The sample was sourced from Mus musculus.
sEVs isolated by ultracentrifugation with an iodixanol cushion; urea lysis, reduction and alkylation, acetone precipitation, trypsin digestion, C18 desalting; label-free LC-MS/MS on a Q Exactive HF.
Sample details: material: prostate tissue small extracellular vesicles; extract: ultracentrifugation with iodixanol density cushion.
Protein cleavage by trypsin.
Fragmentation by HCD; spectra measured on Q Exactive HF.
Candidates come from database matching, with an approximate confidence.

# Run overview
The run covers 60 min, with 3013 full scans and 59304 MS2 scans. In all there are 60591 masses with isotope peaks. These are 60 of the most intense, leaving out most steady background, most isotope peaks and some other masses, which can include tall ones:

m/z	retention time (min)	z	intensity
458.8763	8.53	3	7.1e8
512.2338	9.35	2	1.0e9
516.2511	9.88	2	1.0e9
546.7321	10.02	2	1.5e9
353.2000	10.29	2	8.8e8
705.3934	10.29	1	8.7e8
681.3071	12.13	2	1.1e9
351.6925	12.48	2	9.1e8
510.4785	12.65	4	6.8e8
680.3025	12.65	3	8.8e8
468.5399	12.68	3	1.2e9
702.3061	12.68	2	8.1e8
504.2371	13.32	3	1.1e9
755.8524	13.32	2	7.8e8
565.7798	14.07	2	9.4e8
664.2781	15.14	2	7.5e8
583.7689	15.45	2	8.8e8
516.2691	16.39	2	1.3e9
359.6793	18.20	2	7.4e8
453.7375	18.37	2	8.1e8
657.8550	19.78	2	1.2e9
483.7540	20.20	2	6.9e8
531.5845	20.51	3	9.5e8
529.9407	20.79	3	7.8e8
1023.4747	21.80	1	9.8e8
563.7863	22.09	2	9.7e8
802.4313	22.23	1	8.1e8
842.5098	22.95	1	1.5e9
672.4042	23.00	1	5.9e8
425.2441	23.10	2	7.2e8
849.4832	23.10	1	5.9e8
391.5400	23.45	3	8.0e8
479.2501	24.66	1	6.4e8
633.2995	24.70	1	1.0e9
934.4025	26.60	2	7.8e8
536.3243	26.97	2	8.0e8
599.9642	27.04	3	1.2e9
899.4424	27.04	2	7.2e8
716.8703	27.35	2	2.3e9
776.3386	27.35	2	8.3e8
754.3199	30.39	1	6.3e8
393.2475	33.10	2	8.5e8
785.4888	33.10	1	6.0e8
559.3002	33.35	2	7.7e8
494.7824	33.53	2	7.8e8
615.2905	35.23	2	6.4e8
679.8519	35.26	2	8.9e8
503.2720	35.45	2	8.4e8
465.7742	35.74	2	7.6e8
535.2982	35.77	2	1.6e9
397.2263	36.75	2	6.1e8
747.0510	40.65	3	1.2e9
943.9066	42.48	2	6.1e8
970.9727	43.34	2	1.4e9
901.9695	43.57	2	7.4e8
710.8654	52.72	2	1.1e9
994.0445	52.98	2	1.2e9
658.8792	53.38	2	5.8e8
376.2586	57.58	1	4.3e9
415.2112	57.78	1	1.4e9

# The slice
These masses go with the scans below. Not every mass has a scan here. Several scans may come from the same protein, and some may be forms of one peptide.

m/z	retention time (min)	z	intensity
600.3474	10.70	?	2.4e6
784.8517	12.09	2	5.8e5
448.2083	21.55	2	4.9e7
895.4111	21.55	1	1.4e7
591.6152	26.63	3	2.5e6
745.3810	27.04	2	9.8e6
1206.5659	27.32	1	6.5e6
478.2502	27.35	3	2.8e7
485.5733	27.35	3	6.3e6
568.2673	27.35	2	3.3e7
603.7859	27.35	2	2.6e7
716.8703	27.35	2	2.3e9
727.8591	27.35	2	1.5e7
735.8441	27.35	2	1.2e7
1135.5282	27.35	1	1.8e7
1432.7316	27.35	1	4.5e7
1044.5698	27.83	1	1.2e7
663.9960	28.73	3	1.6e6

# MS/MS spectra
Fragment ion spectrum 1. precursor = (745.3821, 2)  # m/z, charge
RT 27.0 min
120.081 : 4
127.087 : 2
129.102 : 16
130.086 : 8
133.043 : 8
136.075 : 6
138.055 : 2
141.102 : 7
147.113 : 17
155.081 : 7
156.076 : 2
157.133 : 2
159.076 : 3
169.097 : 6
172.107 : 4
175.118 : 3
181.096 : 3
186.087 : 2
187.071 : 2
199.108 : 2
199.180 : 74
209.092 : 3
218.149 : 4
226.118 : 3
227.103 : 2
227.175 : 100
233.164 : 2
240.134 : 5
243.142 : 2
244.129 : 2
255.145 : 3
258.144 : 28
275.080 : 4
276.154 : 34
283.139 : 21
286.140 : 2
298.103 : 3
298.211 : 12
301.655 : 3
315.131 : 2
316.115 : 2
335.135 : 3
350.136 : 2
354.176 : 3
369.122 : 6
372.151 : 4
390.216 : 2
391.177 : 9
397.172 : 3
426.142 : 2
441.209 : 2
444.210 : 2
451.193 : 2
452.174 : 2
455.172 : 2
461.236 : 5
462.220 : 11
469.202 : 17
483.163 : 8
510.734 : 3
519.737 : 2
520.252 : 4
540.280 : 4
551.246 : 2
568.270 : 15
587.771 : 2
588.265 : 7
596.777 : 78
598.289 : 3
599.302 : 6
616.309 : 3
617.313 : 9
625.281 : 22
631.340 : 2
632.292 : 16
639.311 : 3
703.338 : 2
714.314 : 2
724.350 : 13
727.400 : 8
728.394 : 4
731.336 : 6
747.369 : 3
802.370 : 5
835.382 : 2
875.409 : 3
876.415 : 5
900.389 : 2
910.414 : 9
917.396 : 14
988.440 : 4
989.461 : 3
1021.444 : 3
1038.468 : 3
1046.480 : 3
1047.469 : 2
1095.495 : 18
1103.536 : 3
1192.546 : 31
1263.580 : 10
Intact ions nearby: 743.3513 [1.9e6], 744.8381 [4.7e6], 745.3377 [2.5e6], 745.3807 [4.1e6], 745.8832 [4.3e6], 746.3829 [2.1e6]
Peaks accounted for:
147.113,y1
276.154,y2
391.177,y3
462.220,y4
625.281,y5
724.350,y6
910.414,y7
1038.468,y8
519.737,y8²⁺
1095.495,y9
1192.546,y10
596.777,y10²⁺
1263.580,y11
632.292,y11²⁺
227.175,b2
298.211,b3
129.102,y1-H2O
130.086,y1-NH3
258.144,y2-H2O
444.210,y4-H2O
1021.444,y8-NH3
510.734,y8-H2O²⁺
587.771,y10-H2O²⁺
588.265,y10-NH3²⁺
199.180,a2
127.087,internal PG-CO
141.102,internal AP-CO
155.081,internal PG
159.076,internal AD-CO
169.097,internal AP
186.087,internal GQ
187.071,internal AD
226.118,internal APG
283.139,internal PGQ
286.140,internal E(+57.02)V
298.103,internal ADE-H2O
315.131,internal QE(+57.02)
316.115,internal ADE
350.136,internal YAD
354.176,internal APGQ
372.151,internal GQE(+57.02)
469.202,internal PGQE(+57.02)
568.270,internal PGQE(+57.02)V
731.336,internal PGQE(+57.02)VY
136.075,Imm-Y
Best hit: LLAPGQE(+57.02)VYADEK
ID confidence: 0.90

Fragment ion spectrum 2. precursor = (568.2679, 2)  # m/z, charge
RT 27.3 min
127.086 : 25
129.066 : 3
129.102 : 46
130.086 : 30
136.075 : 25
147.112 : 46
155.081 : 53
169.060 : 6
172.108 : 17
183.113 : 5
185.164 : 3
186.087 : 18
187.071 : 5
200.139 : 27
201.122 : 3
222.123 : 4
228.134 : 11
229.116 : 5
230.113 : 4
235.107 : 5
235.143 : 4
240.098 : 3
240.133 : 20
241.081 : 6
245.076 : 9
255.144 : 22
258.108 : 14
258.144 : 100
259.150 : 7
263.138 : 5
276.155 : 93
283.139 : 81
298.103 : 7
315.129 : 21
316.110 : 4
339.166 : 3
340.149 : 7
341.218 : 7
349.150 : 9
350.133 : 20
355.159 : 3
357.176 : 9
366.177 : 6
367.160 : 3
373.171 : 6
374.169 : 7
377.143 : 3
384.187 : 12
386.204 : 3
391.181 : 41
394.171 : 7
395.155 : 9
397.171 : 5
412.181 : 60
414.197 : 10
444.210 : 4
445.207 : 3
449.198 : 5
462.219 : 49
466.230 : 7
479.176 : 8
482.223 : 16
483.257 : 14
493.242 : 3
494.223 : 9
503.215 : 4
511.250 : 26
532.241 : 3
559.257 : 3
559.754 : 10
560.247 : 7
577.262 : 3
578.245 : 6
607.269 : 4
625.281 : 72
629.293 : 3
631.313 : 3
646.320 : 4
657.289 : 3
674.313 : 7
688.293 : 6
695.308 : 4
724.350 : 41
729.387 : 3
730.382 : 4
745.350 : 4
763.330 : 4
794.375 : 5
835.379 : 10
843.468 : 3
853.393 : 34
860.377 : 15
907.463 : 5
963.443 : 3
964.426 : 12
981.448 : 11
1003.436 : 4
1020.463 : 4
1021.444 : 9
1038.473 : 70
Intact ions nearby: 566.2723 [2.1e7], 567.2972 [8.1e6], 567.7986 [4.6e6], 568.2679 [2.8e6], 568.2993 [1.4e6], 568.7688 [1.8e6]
Against scan 1, this peptide measures about 354.23 Da lighter. The peaks in common include scan 1's y1, y2, y3, y4, y5 and y6.
Peaks accounted for:
147.112,y1
276.155,y2
391.181,y3
462.219,y4
625.281,y5
724.350,y6
853.393,y7
981.448,y8
1038.473,y9
155.081,b2
283.139,b3
412.181,b4
511.250,b5
674.313,b6
745.350,b7
860.377,b8
129.102,y1-H2O
130.086,y1-NH3
258.144,y2-H2O
373.171,y3-H2O
444.210,y4-H2O
607.269,y5-H2O
835.379,y7-H2O
963.443,y8-H2O
964.426,y8-NH3
482.223,y8-H2O²⁺
1020.463,y9-H2O
1021.444,y9-NH3
394.171,b4-H2O
395.155,b4-NH3
493.242,b5-H2O
494.223,b5-NH3
657.289,b6-NH3
127.086,a2
255.144,a3
384.187,a4
483.257,a5
646.320,a6
559.257,parent-H2O²⁺
559.754,parent-NH3²⁺
186.087,internal GQ
187.071,internal AD
201.122,internal EV-CO
229.116,internal EV
230.113,internal QE-CO
235.107,internal YA
235.143,internal VY-CO
240.098,internal QE-H2O
245.076,internal DE
258.108,internal QE
263.138,internal VY
315.129,internal GQE
339.166,internal QEV-H2O
350.133,internal YAD
357.176,internal QEV
414.197,internal GQEV
449.198,internal VYAD
479.176,internal YADE
136.075,Imm-Y
Best hit: PGQEVYADEK
ID confidence: 0.99

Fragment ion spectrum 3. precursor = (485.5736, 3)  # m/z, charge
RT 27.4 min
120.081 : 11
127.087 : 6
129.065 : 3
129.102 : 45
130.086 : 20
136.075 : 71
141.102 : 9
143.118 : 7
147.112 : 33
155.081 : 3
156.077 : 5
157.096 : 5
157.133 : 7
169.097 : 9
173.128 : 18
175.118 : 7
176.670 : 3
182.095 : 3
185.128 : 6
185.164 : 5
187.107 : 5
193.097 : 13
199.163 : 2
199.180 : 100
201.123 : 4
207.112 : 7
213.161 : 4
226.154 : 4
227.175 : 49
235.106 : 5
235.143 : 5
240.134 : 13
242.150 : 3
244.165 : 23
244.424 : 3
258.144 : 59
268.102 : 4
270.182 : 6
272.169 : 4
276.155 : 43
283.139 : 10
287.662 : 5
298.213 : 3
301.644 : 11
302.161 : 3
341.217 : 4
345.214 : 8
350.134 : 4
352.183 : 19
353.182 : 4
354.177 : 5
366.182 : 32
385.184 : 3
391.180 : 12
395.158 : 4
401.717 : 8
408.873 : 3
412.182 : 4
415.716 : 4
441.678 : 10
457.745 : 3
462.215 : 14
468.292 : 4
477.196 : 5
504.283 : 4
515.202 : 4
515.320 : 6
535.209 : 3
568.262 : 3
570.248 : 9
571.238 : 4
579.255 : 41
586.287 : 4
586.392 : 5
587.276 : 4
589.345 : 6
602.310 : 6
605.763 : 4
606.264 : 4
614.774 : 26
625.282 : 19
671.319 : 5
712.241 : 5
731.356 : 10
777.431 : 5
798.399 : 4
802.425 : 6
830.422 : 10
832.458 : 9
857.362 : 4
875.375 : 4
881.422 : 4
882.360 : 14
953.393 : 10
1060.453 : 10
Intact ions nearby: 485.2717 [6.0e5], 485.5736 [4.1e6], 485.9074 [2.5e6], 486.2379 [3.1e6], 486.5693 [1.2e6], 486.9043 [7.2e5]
Compared with scan 1, this peptide measures about 35.05 Da lighter. The peaks in common include that scan's b2, b3, y1, y2, y3, y4 and y5. Shifted by that mass, divided by the ion's charge: that scan's y7 to 875.375, y9 to 1060.453, y10²⁺ to 579.255, y11²⁺ to 614.774.
Peaks accounted for:
147.112,y1
276.155,y2
391.180,y3
462.215,y4
625.282,y5
875.375,y7
1060.453,y9
579.255,y10²⁺
614.774,y11²⁺
671.319,y12²⁺
227.175,b2
298.213,b3
731.356,b7
830.422,b8
129.102,y1-H2O
130.086,y1-NH3
258.144,y2-H2O
857.362,y7-H2O
570.248,y10-H2O²⁺
605.763,y11-H2O²⁺
606.264,y11-NH3²⁺
199.180,a2
127.087,internal PG-CO
141.102,internal AP-CO
155.081,internal PG
157.133,internal LA-CO
169.097,internal AP
185.128,internal LA
207.112,internal YA-CO
235.106,internal YA
283.139,internal PGQ
350.134,internal YAD
354.177,internal APGQ
136.075,Imm-Y
Best hit: LLAPGQEVYADEK + a sodium ion in place of a proton (+21.982 Da) (site open)
ID confidence: 0.90

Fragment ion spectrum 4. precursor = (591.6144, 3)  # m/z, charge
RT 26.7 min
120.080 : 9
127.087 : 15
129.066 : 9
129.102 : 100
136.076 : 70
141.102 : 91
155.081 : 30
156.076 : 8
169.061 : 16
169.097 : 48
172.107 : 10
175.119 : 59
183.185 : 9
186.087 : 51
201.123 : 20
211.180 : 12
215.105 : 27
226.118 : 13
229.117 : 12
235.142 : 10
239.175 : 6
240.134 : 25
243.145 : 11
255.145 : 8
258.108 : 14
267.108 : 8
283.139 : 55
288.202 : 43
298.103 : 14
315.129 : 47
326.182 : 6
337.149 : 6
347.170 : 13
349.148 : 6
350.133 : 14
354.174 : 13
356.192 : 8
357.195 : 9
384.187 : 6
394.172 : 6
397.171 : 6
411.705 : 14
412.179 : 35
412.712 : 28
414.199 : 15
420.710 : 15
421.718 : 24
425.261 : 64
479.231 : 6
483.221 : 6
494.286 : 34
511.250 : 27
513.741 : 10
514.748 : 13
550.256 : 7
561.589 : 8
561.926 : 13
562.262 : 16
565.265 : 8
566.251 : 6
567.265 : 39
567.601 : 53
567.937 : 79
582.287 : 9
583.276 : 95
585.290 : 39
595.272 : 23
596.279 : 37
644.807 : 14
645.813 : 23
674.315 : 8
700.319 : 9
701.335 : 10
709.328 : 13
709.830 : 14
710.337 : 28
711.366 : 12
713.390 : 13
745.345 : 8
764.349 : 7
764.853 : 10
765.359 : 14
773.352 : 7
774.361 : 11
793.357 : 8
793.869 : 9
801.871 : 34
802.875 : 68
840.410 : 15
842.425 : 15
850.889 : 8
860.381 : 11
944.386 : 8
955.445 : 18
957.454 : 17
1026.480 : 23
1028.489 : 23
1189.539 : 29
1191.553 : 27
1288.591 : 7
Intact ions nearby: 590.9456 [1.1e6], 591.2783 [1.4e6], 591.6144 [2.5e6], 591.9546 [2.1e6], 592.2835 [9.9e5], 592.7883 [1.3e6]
Peaks accounted for:
175.119,y1
288.202,y2
425.261,y3
585.290,y4
713.390,y5
357.195,y5²⁺
842.425,y6
421.718,y6²⁺
957.454,y7
479.231,y7²⁺
1028.489,y8
514.748,y8²⁺
1191.553,y9
596.279,y9²⁺
645.813,y10²⁺
710.337,y11²⁺
774.361,y12²⁺
802.875,y13²⁺
567.937,y14³⁺
169.097,b2
226.118,b3
354.174,b4
483.221,b5
582.287,b6
745.345,b7
412.712,y6-H2O²⁺
701.335,y11-H2O²⁺
765.359,y12-H2O²⁺
793.869,y13-H2O²⁺
337.149,b4-NH3
565.265,b6-NH3
141.102,a2
326.182,a4
283.139,internal PGQ
315.129,internal GQE
350.133,internal YAD
412.179,internal PGQE
414.199,internal GQEV
511.250,internal PGQEV
674.315,internal PGQEVY
136.076,Imm-Y
Best hit: APGQEVYADEKC(+57.02)HLR
ID confidence: 0.90

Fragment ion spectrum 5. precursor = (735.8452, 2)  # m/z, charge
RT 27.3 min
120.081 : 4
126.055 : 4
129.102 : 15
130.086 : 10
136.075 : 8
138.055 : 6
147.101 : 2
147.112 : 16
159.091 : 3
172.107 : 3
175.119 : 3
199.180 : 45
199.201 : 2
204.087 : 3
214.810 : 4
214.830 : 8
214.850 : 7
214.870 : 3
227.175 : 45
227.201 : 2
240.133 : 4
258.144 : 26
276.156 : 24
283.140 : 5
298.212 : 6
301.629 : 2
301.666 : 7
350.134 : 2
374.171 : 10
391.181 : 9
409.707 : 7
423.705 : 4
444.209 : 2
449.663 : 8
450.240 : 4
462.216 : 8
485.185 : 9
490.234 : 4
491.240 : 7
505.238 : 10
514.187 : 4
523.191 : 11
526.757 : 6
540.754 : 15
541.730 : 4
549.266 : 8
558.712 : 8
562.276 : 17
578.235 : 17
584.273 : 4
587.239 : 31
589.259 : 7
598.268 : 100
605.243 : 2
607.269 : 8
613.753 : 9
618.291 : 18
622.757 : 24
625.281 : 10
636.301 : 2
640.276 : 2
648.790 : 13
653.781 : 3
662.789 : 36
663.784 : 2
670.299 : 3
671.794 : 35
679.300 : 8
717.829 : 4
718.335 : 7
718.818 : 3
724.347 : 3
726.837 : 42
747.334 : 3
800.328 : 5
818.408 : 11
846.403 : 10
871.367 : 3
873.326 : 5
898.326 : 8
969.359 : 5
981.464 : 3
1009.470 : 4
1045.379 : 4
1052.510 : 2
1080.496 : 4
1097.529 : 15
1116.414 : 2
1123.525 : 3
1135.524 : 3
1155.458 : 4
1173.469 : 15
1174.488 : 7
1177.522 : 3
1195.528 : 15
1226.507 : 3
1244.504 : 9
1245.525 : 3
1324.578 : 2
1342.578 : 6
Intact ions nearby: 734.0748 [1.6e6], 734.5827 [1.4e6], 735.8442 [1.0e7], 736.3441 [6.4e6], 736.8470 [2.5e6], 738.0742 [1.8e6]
Peaks accounted for: no assignments
Best hit: no confident match

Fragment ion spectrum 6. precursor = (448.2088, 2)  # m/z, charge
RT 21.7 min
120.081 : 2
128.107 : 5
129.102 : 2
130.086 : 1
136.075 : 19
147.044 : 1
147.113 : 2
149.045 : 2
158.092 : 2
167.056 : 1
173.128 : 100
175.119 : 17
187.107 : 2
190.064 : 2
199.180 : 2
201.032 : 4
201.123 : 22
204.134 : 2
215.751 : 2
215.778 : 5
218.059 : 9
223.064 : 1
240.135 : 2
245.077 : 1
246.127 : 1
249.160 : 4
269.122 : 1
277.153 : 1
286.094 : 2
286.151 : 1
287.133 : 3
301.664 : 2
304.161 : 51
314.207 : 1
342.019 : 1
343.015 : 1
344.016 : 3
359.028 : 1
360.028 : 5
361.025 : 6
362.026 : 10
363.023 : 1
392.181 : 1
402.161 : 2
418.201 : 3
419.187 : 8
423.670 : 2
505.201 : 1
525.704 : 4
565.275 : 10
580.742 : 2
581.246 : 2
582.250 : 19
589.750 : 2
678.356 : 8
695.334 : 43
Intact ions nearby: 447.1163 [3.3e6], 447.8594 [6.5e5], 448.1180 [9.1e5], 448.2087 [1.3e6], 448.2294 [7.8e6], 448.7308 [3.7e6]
Peaks accounted for:
175.119,y1
418.201,y3
565.275,y4
678.356,y5
218.059,b2
158.092,y1-NH3
190.064,a2
120.081,Imm-F
Best hit: GC(+57.02)IFQDR
ID confidence: 0.50

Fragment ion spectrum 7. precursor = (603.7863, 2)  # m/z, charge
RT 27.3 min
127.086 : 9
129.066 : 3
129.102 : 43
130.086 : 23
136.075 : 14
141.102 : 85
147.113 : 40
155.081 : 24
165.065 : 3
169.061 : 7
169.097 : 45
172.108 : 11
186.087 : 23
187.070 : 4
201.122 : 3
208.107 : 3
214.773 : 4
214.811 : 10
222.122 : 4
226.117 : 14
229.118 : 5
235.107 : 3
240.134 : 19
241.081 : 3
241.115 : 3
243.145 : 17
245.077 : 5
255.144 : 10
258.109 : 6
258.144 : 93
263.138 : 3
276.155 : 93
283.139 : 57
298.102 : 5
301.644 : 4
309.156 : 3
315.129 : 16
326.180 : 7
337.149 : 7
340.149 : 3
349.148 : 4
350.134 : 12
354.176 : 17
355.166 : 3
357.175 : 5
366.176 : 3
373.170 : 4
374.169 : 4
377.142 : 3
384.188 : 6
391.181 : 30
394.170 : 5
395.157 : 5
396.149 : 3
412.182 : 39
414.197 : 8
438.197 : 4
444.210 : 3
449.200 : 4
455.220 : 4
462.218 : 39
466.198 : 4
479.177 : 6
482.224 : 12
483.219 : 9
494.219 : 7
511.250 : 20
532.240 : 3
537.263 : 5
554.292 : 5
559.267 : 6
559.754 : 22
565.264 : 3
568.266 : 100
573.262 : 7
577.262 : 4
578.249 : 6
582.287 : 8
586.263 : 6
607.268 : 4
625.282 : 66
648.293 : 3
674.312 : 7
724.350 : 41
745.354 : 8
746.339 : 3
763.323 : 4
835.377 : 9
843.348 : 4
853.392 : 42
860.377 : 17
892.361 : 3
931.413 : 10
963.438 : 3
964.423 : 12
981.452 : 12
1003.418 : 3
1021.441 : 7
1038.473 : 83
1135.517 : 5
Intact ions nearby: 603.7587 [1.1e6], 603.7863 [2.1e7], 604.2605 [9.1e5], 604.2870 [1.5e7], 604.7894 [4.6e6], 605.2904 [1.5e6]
Compared with scan 2, the neutral mass is about 71.04 Da heavier. The two peak together, so the shorter may have broken off the longer in the ion source. Recurring here: scan 2's y2, y3, y4, y5, y6, y7, y8 and y9. Moved by the same mass: that scan's b2 to 226.117 (b3 here), b3 to 354.176 (b4 here), b4 to 483.219 (b5 here), b5 to 582.287 (b6 here), b6 to 745.354 (b7 here).
Peaks accounted for:
147.113,y1
276.155,y2
391.181,y3
462.218,y4
625.282,y5
724.350,y6
853.392,y7
981.452,y8
1038.473,y9
1135.517,y10
568.266,y10²⁺
169.097,b2
226.117,b3
354.176,b4
483.219,b5
582.287,b6
745.354,b7
931.413,b9
129.102,y1-H2O
130.086,y1-NH3
258.144,y2-H2O
373.170,y3-H2O
444.210,y4-H2O
607.268,y5-H2O
835.377,y7-H2O
963.438,y8-H2O
964.423,y8-NH3
482.224,y8-H2O²⁺
1021.441,y9-NH3
559.754,y10-NH3²⁺
208.107,b3-H2O
337.149,b4-NH3
565.264,b6-NH3
141.102,a2
326.180,a4
455.220,a5
554.292,a6
127.086,internal PG-CO
155.081,internal PG
186.087,internal GQ
187.070,internal AD
201.122,internal EV-CO
229.118,internal EV
235.107,internal YA
245.077,internal DE
258.109,internal QE
263.138,internal VY
283.139,internal PGQ
315.129,internal GQE
350.134,internal YAD
357.175,internal QEV
412.182,internal PGQE
414.197,internal GQEV
449.200,internal VYAD
479.177,internal YADE
511.250,internal PGQEV
674.312,internal PGQEVY
136.075,Imm-Y
Best hit: APGQEVYADEK
ID confidence: 0.99

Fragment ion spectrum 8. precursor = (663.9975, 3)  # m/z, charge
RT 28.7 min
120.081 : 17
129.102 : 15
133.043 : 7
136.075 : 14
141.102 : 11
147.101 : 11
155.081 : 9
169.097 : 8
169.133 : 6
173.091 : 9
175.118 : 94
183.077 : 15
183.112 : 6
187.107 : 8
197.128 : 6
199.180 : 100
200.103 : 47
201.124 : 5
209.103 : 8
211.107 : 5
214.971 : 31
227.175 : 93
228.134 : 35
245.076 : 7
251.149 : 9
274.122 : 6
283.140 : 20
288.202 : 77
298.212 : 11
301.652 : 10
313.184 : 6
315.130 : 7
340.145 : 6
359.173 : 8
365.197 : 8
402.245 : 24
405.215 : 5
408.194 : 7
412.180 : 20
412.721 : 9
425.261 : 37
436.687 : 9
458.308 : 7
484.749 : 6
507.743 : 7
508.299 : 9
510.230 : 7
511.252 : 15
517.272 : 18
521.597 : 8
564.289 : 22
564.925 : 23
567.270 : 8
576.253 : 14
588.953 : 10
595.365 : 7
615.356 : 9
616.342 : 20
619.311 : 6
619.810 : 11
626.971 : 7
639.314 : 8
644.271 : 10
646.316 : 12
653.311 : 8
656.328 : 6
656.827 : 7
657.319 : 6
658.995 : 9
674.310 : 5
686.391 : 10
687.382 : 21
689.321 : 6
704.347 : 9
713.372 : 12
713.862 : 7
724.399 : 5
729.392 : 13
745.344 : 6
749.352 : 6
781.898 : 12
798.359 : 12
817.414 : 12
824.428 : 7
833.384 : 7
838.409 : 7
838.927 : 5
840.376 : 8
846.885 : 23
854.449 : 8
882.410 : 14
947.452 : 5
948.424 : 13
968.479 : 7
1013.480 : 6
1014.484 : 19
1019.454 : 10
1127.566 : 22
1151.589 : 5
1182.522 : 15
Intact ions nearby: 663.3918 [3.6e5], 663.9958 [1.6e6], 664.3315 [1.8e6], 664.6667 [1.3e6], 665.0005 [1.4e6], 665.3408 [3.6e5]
Compared with scan 4, the neutral mass is about 217.15 Da heavier. Recurring here: that scan's y1, y2 and y3.
Peaks accounted for:
175.118,y1
288.202,y2
425.261,y3
576.253,y4
704.347,y5
833.384,y6
948.424,y7
1019.454,y8
510.230,y8²⁺
1182.522,y9
798.359,y13²⁺
846.885,y14²⁺
564.925,y14³⁺
882.410,y15²⁺
227.175,b2
298.212,b3
408.194,y6-H2O²⁺
199.180,a2
283.140,internal PGQ
315.130,internal GQE
412.180,internal PGQE
511.252,internal PGQEV
674.310,internal PGQEVY
136.075,Imm-Y
Best hit: LLAPGQEVYADEKC(+47.98)HLR
ID confidence: 0.90

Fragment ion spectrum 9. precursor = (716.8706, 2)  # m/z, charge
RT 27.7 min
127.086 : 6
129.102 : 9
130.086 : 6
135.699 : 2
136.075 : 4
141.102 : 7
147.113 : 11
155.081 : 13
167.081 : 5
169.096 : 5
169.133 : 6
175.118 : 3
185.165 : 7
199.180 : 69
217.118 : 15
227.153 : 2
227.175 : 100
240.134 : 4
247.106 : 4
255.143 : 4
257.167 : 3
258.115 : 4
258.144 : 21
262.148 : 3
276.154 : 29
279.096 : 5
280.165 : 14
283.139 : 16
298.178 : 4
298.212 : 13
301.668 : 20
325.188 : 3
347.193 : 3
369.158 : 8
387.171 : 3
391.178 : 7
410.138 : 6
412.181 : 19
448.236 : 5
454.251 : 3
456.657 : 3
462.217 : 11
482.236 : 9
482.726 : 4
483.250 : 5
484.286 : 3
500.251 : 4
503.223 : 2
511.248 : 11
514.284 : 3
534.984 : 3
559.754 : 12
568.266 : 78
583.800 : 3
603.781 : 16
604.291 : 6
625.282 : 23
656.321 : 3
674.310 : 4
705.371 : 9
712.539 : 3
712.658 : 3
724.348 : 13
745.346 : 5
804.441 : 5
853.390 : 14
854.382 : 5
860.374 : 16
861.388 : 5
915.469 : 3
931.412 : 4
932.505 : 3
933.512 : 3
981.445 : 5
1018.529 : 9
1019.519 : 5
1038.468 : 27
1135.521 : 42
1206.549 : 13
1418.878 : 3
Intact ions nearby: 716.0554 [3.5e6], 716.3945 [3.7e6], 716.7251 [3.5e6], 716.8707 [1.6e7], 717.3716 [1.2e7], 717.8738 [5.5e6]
Against scan 1, the neutral mass is about 57.02 Da lighter. Recurring here: scan 1's b2, b3, y1, y2, y3, y4, y5 and y6. Moved by the same mass, divided by the ion's charge: that scan's y7 to 853.390, y8 to 981.445, y9 to 1038.468, y10 to 1135.521, y10²⁺ to 568.266.
Peaks accounted for:
147.113,y1
276.154,y2
391.178,y3
462.217,y4
625.282,y5
724.348,y6
853.390,y7
981.445,y8
1038.468,y9
1135.521,y10
568.266,y10²⁺
1206.549,y11
603.781,y11²⁺
227.175,b2
298.212,b3
129.102,y1-H2O
130.086,y1-NH3
258.144,y2-H2O
559.754,y10-NH3²⁺
199.180,a2
127.086,internal PG-CO
141.102,internal AP-CO
155.081,internal PG
169.096,internal AP
283.139,internal PGQ
412.181,internal PGQE
511.248,internal PGQEV
674.310,internal PGQEVY
136.075,Imm-Y
Best hit: LLAPGQEVYADEK
ID confidence: 0.99

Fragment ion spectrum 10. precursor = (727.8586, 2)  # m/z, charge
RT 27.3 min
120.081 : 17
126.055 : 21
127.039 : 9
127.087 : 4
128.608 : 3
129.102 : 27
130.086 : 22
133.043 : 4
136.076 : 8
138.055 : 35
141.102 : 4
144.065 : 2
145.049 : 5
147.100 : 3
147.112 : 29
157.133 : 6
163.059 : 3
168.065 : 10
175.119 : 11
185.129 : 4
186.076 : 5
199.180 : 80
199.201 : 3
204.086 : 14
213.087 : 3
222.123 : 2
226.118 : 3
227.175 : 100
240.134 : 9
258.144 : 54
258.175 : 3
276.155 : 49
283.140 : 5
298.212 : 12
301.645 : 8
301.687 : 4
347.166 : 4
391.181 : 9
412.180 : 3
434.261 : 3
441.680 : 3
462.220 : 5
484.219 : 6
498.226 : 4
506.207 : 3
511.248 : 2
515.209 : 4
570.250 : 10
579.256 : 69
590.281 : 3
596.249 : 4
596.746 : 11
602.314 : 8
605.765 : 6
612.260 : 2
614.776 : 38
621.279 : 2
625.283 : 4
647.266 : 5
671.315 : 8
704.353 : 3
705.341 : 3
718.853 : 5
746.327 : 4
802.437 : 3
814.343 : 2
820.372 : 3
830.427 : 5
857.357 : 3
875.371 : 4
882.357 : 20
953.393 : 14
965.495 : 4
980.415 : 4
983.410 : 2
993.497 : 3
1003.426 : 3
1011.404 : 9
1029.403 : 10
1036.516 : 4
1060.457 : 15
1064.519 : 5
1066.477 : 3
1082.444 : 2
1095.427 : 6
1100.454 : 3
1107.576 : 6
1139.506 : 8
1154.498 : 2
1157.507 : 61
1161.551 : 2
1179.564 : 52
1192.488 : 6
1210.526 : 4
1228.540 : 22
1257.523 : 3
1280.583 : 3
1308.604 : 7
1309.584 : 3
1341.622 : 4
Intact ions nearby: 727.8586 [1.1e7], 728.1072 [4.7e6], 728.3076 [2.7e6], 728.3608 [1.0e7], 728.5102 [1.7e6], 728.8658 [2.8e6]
The same neutral mass as scan 3, at another charge and at about the same time. Recurring here: that scan's y3, y4, y5, y7, y9, y10²⁺, y11²⁺ and y12²⁺.
Peaks accounted for:
147.112,y1
276.155,y2
391.181,y3
462.220,y4
625.283,y5
875.371,y7
1003.426,y8
1060.457,y9
1157.507,y10
579.256,y10²⁺
1228.540,y11
614.776,y11²⁺
1341.622,y12
671.315,y12²⁺
227.175,b2
298.212,b3
830.427,b8
993.497,b9
1179.564,b11
1308.604,b12
129.102,y1-H2O
130.086,y1-NH3
258.144,y2-H2O
857.357,y7-H2O
1139.506,y10-H2O
570.250,y10-H2O²⁺
1210.526,y11-H2O
605.765,y11-H2O²⁺
1161.551,b11-H2O
199.180,a2
802.437,a8
718.853,parent-H2O²⁺
157.133,internal LA-CO
185.129,internal LA
226.118,internal APG
283.140,internal PGQ
136.076,Imm-Y
Best hit: LLAPGQEVYADEK + a sodium ion in place of a proton (+21.982 Da) (site open)
ID confidence: 0.90

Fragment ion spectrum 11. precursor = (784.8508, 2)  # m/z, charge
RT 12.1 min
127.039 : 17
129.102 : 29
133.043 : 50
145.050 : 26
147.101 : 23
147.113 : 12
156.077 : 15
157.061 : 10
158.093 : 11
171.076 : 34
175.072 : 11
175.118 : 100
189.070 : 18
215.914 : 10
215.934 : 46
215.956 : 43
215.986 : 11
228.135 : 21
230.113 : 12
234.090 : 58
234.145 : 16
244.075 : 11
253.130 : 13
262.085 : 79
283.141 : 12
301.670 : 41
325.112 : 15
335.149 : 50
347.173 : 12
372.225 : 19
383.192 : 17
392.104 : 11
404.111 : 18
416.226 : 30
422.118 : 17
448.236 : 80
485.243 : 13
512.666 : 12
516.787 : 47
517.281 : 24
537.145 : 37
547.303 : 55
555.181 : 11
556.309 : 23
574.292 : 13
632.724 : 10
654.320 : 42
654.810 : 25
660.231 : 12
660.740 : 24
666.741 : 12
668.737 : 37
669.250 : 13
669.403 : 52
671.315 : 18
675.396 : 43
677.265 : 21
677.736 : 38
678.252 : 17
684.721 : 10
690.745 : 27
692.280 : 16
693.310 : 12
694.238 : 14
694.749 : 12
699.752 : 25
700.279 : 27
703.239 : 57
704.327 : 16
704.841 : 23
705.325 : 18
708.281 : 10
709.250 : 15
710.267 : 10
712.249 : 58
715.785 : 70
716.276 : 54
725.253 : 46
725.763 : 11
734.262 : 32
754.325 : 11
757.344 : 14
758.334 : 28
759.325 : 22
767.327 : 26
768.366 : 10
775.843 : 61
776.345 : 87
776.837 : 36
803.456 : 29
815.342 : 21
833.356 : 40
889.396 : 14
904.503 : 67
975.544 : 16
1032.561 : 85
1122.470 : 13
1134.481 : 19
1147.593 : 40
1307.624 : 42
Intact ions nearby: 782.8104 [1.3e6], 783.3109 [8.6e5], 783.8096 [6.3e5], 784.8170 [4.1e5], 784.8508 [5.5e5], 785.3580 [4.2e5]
Peaks accounted for:
175.118,y1
335.149,y2
448.236,y3
547.303,y4
675.396,y5
803.456,y6
904.503,y7
975.544,y8
1032.561,y9
516.787,y9²⁺
1147.593,y10
574.292,y10²⁺
1307.624,y11
654.320,y11²⁺
704.841,y12²⁺
262.085,b2
422.118,b3
537.145,b4
158.093,y1-NH3
244.075,b2-H2O
404.111,b3-H2O
133.043,a1
234.090,a2
775.843,parent-H2O²⁺
776.345,parent-NH3²⁺
230.113,internal TQ
Best hit: C(+57.02)TC(+57.02)DGATQKVIC(+57.02)R
ID confidence: 0.99

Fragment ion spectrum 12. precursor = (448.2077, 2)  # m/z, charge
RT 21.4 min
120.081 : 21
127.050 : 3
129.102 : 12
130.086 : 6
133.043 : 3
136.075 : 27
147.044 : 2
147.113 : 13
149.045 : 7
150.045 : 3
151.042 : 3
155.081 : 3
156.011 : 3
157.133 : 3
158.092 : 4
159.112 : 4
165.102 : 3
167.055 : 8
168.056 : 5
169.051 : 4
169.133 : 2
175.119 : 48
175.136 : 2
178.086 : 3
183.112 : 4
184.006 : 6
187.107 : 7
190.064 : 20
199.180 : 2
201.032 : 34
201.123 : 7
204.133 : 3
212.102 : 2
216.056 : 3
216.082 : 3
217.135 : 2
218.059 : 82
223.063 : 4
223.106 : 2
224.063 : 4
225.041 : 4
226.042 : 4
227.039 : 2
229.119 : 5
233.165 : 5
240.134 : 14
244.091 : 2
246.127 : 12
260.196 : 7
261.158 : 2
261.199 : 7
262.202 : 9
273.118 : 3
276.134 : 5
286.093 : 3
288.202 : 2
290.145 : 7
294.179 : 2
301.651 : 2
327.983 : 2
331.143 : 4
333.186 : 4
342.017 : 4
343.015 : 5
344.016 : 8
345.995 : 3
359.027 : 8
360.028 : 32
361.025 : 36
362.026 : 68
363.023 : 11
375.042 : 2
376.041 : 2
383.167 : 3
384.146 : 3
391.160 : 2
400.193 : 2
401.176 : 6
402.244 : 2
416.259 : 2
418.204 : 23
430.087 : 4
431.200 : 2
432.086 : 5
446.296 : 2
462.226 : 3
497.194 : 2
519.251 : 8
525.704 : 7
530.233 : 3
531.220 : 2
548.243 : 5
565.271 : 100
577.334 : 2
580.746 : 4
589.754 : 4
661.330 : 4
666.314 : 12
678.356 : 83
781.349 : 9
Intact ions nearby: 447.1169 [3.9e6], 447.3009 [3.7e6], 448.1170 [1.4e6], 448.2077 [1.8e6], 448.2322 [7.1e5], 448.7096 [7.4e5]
Peaks accounted for:
175.119,y1
290.145,y2
418.204,y3
565.271,y4
678.356,y5
218.059,b2
331.143,b3
158.092,y1-NH3
273.118,y2-NH3
400.193,y3-H2O
401.176,y3-NH3
548.243,y4-NH3
661.330,y5-NH3
190.064,a2
233.165,internal IF-CO
244.091,internal QD
261.158,internal IF
276.134,internal FQ
391.160,internal FQD
120.081,Imm-F
133.043,Imm-C(cam)
Best hit: GC(+57.02)IFQDR
ID confidence: 0.99

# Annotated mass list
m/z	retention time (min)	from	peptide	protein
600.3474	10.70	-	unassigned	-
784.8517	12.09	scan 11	C(+57.02)TC(+57.02)DGATQKVIC(+57.02)R	Fcgbpl1
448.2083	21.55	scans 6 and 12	GC(+57.02)IFQDR	Fcgbpl1
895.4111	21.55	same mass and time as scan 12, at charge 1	GC(+57.02)IFQDR	Fcgbpl1
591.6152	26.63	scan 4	APGQEVYADEKC(+57.02)HLR	Fcgbpl1
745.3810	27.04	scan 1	LLAPGQE(+57.02)VYADEK	Fcgbpl1
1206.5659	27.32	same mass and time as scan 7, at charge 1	APGQEVYADEK	Fcgbpl1
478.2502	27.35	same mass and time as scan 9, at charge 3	LLAPGQEVYADEK	Fcgbpl1
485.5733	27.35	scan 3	LLAPGQEVYADEK with a sodium ion in place of a proton (+21.982 Da); the site is not settled	Fcgbpl1
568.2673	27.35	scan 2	PGQEVYADEK	Fcgbpl1
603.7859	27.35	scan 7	APGQEVYADEK	Fcgbpl1
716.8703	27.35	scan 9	LLAPGQEVYADEK	Fcgbpl1
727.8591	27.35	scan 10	LLAPGQEVYADEK plus a sodium ion in place of a proton (+21.982 Da), site not determined	Fcgbpl1
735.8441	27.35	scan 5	unassigned	-
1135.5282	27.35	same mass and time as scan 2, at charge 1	PGQEVYADEK	Fcgbpl1
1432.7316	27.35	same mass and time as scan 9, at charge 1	LLAPGQEVYADEK	Fcgbpl1
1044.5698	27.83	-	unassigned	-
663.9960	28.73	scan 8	LLAPGQEVYADEKC(+47.98)HLR	Fcgbpl1

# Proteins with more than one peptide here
- Scans 1, 2, 3, 4, 7, 8, 9, 10, 11 and 12: 7 peptides of Mucin-2 (Fcgbpl1, E9PVG8). These scans cover residues 384-420 of its 2581 residues. Scan 6 may belong here too.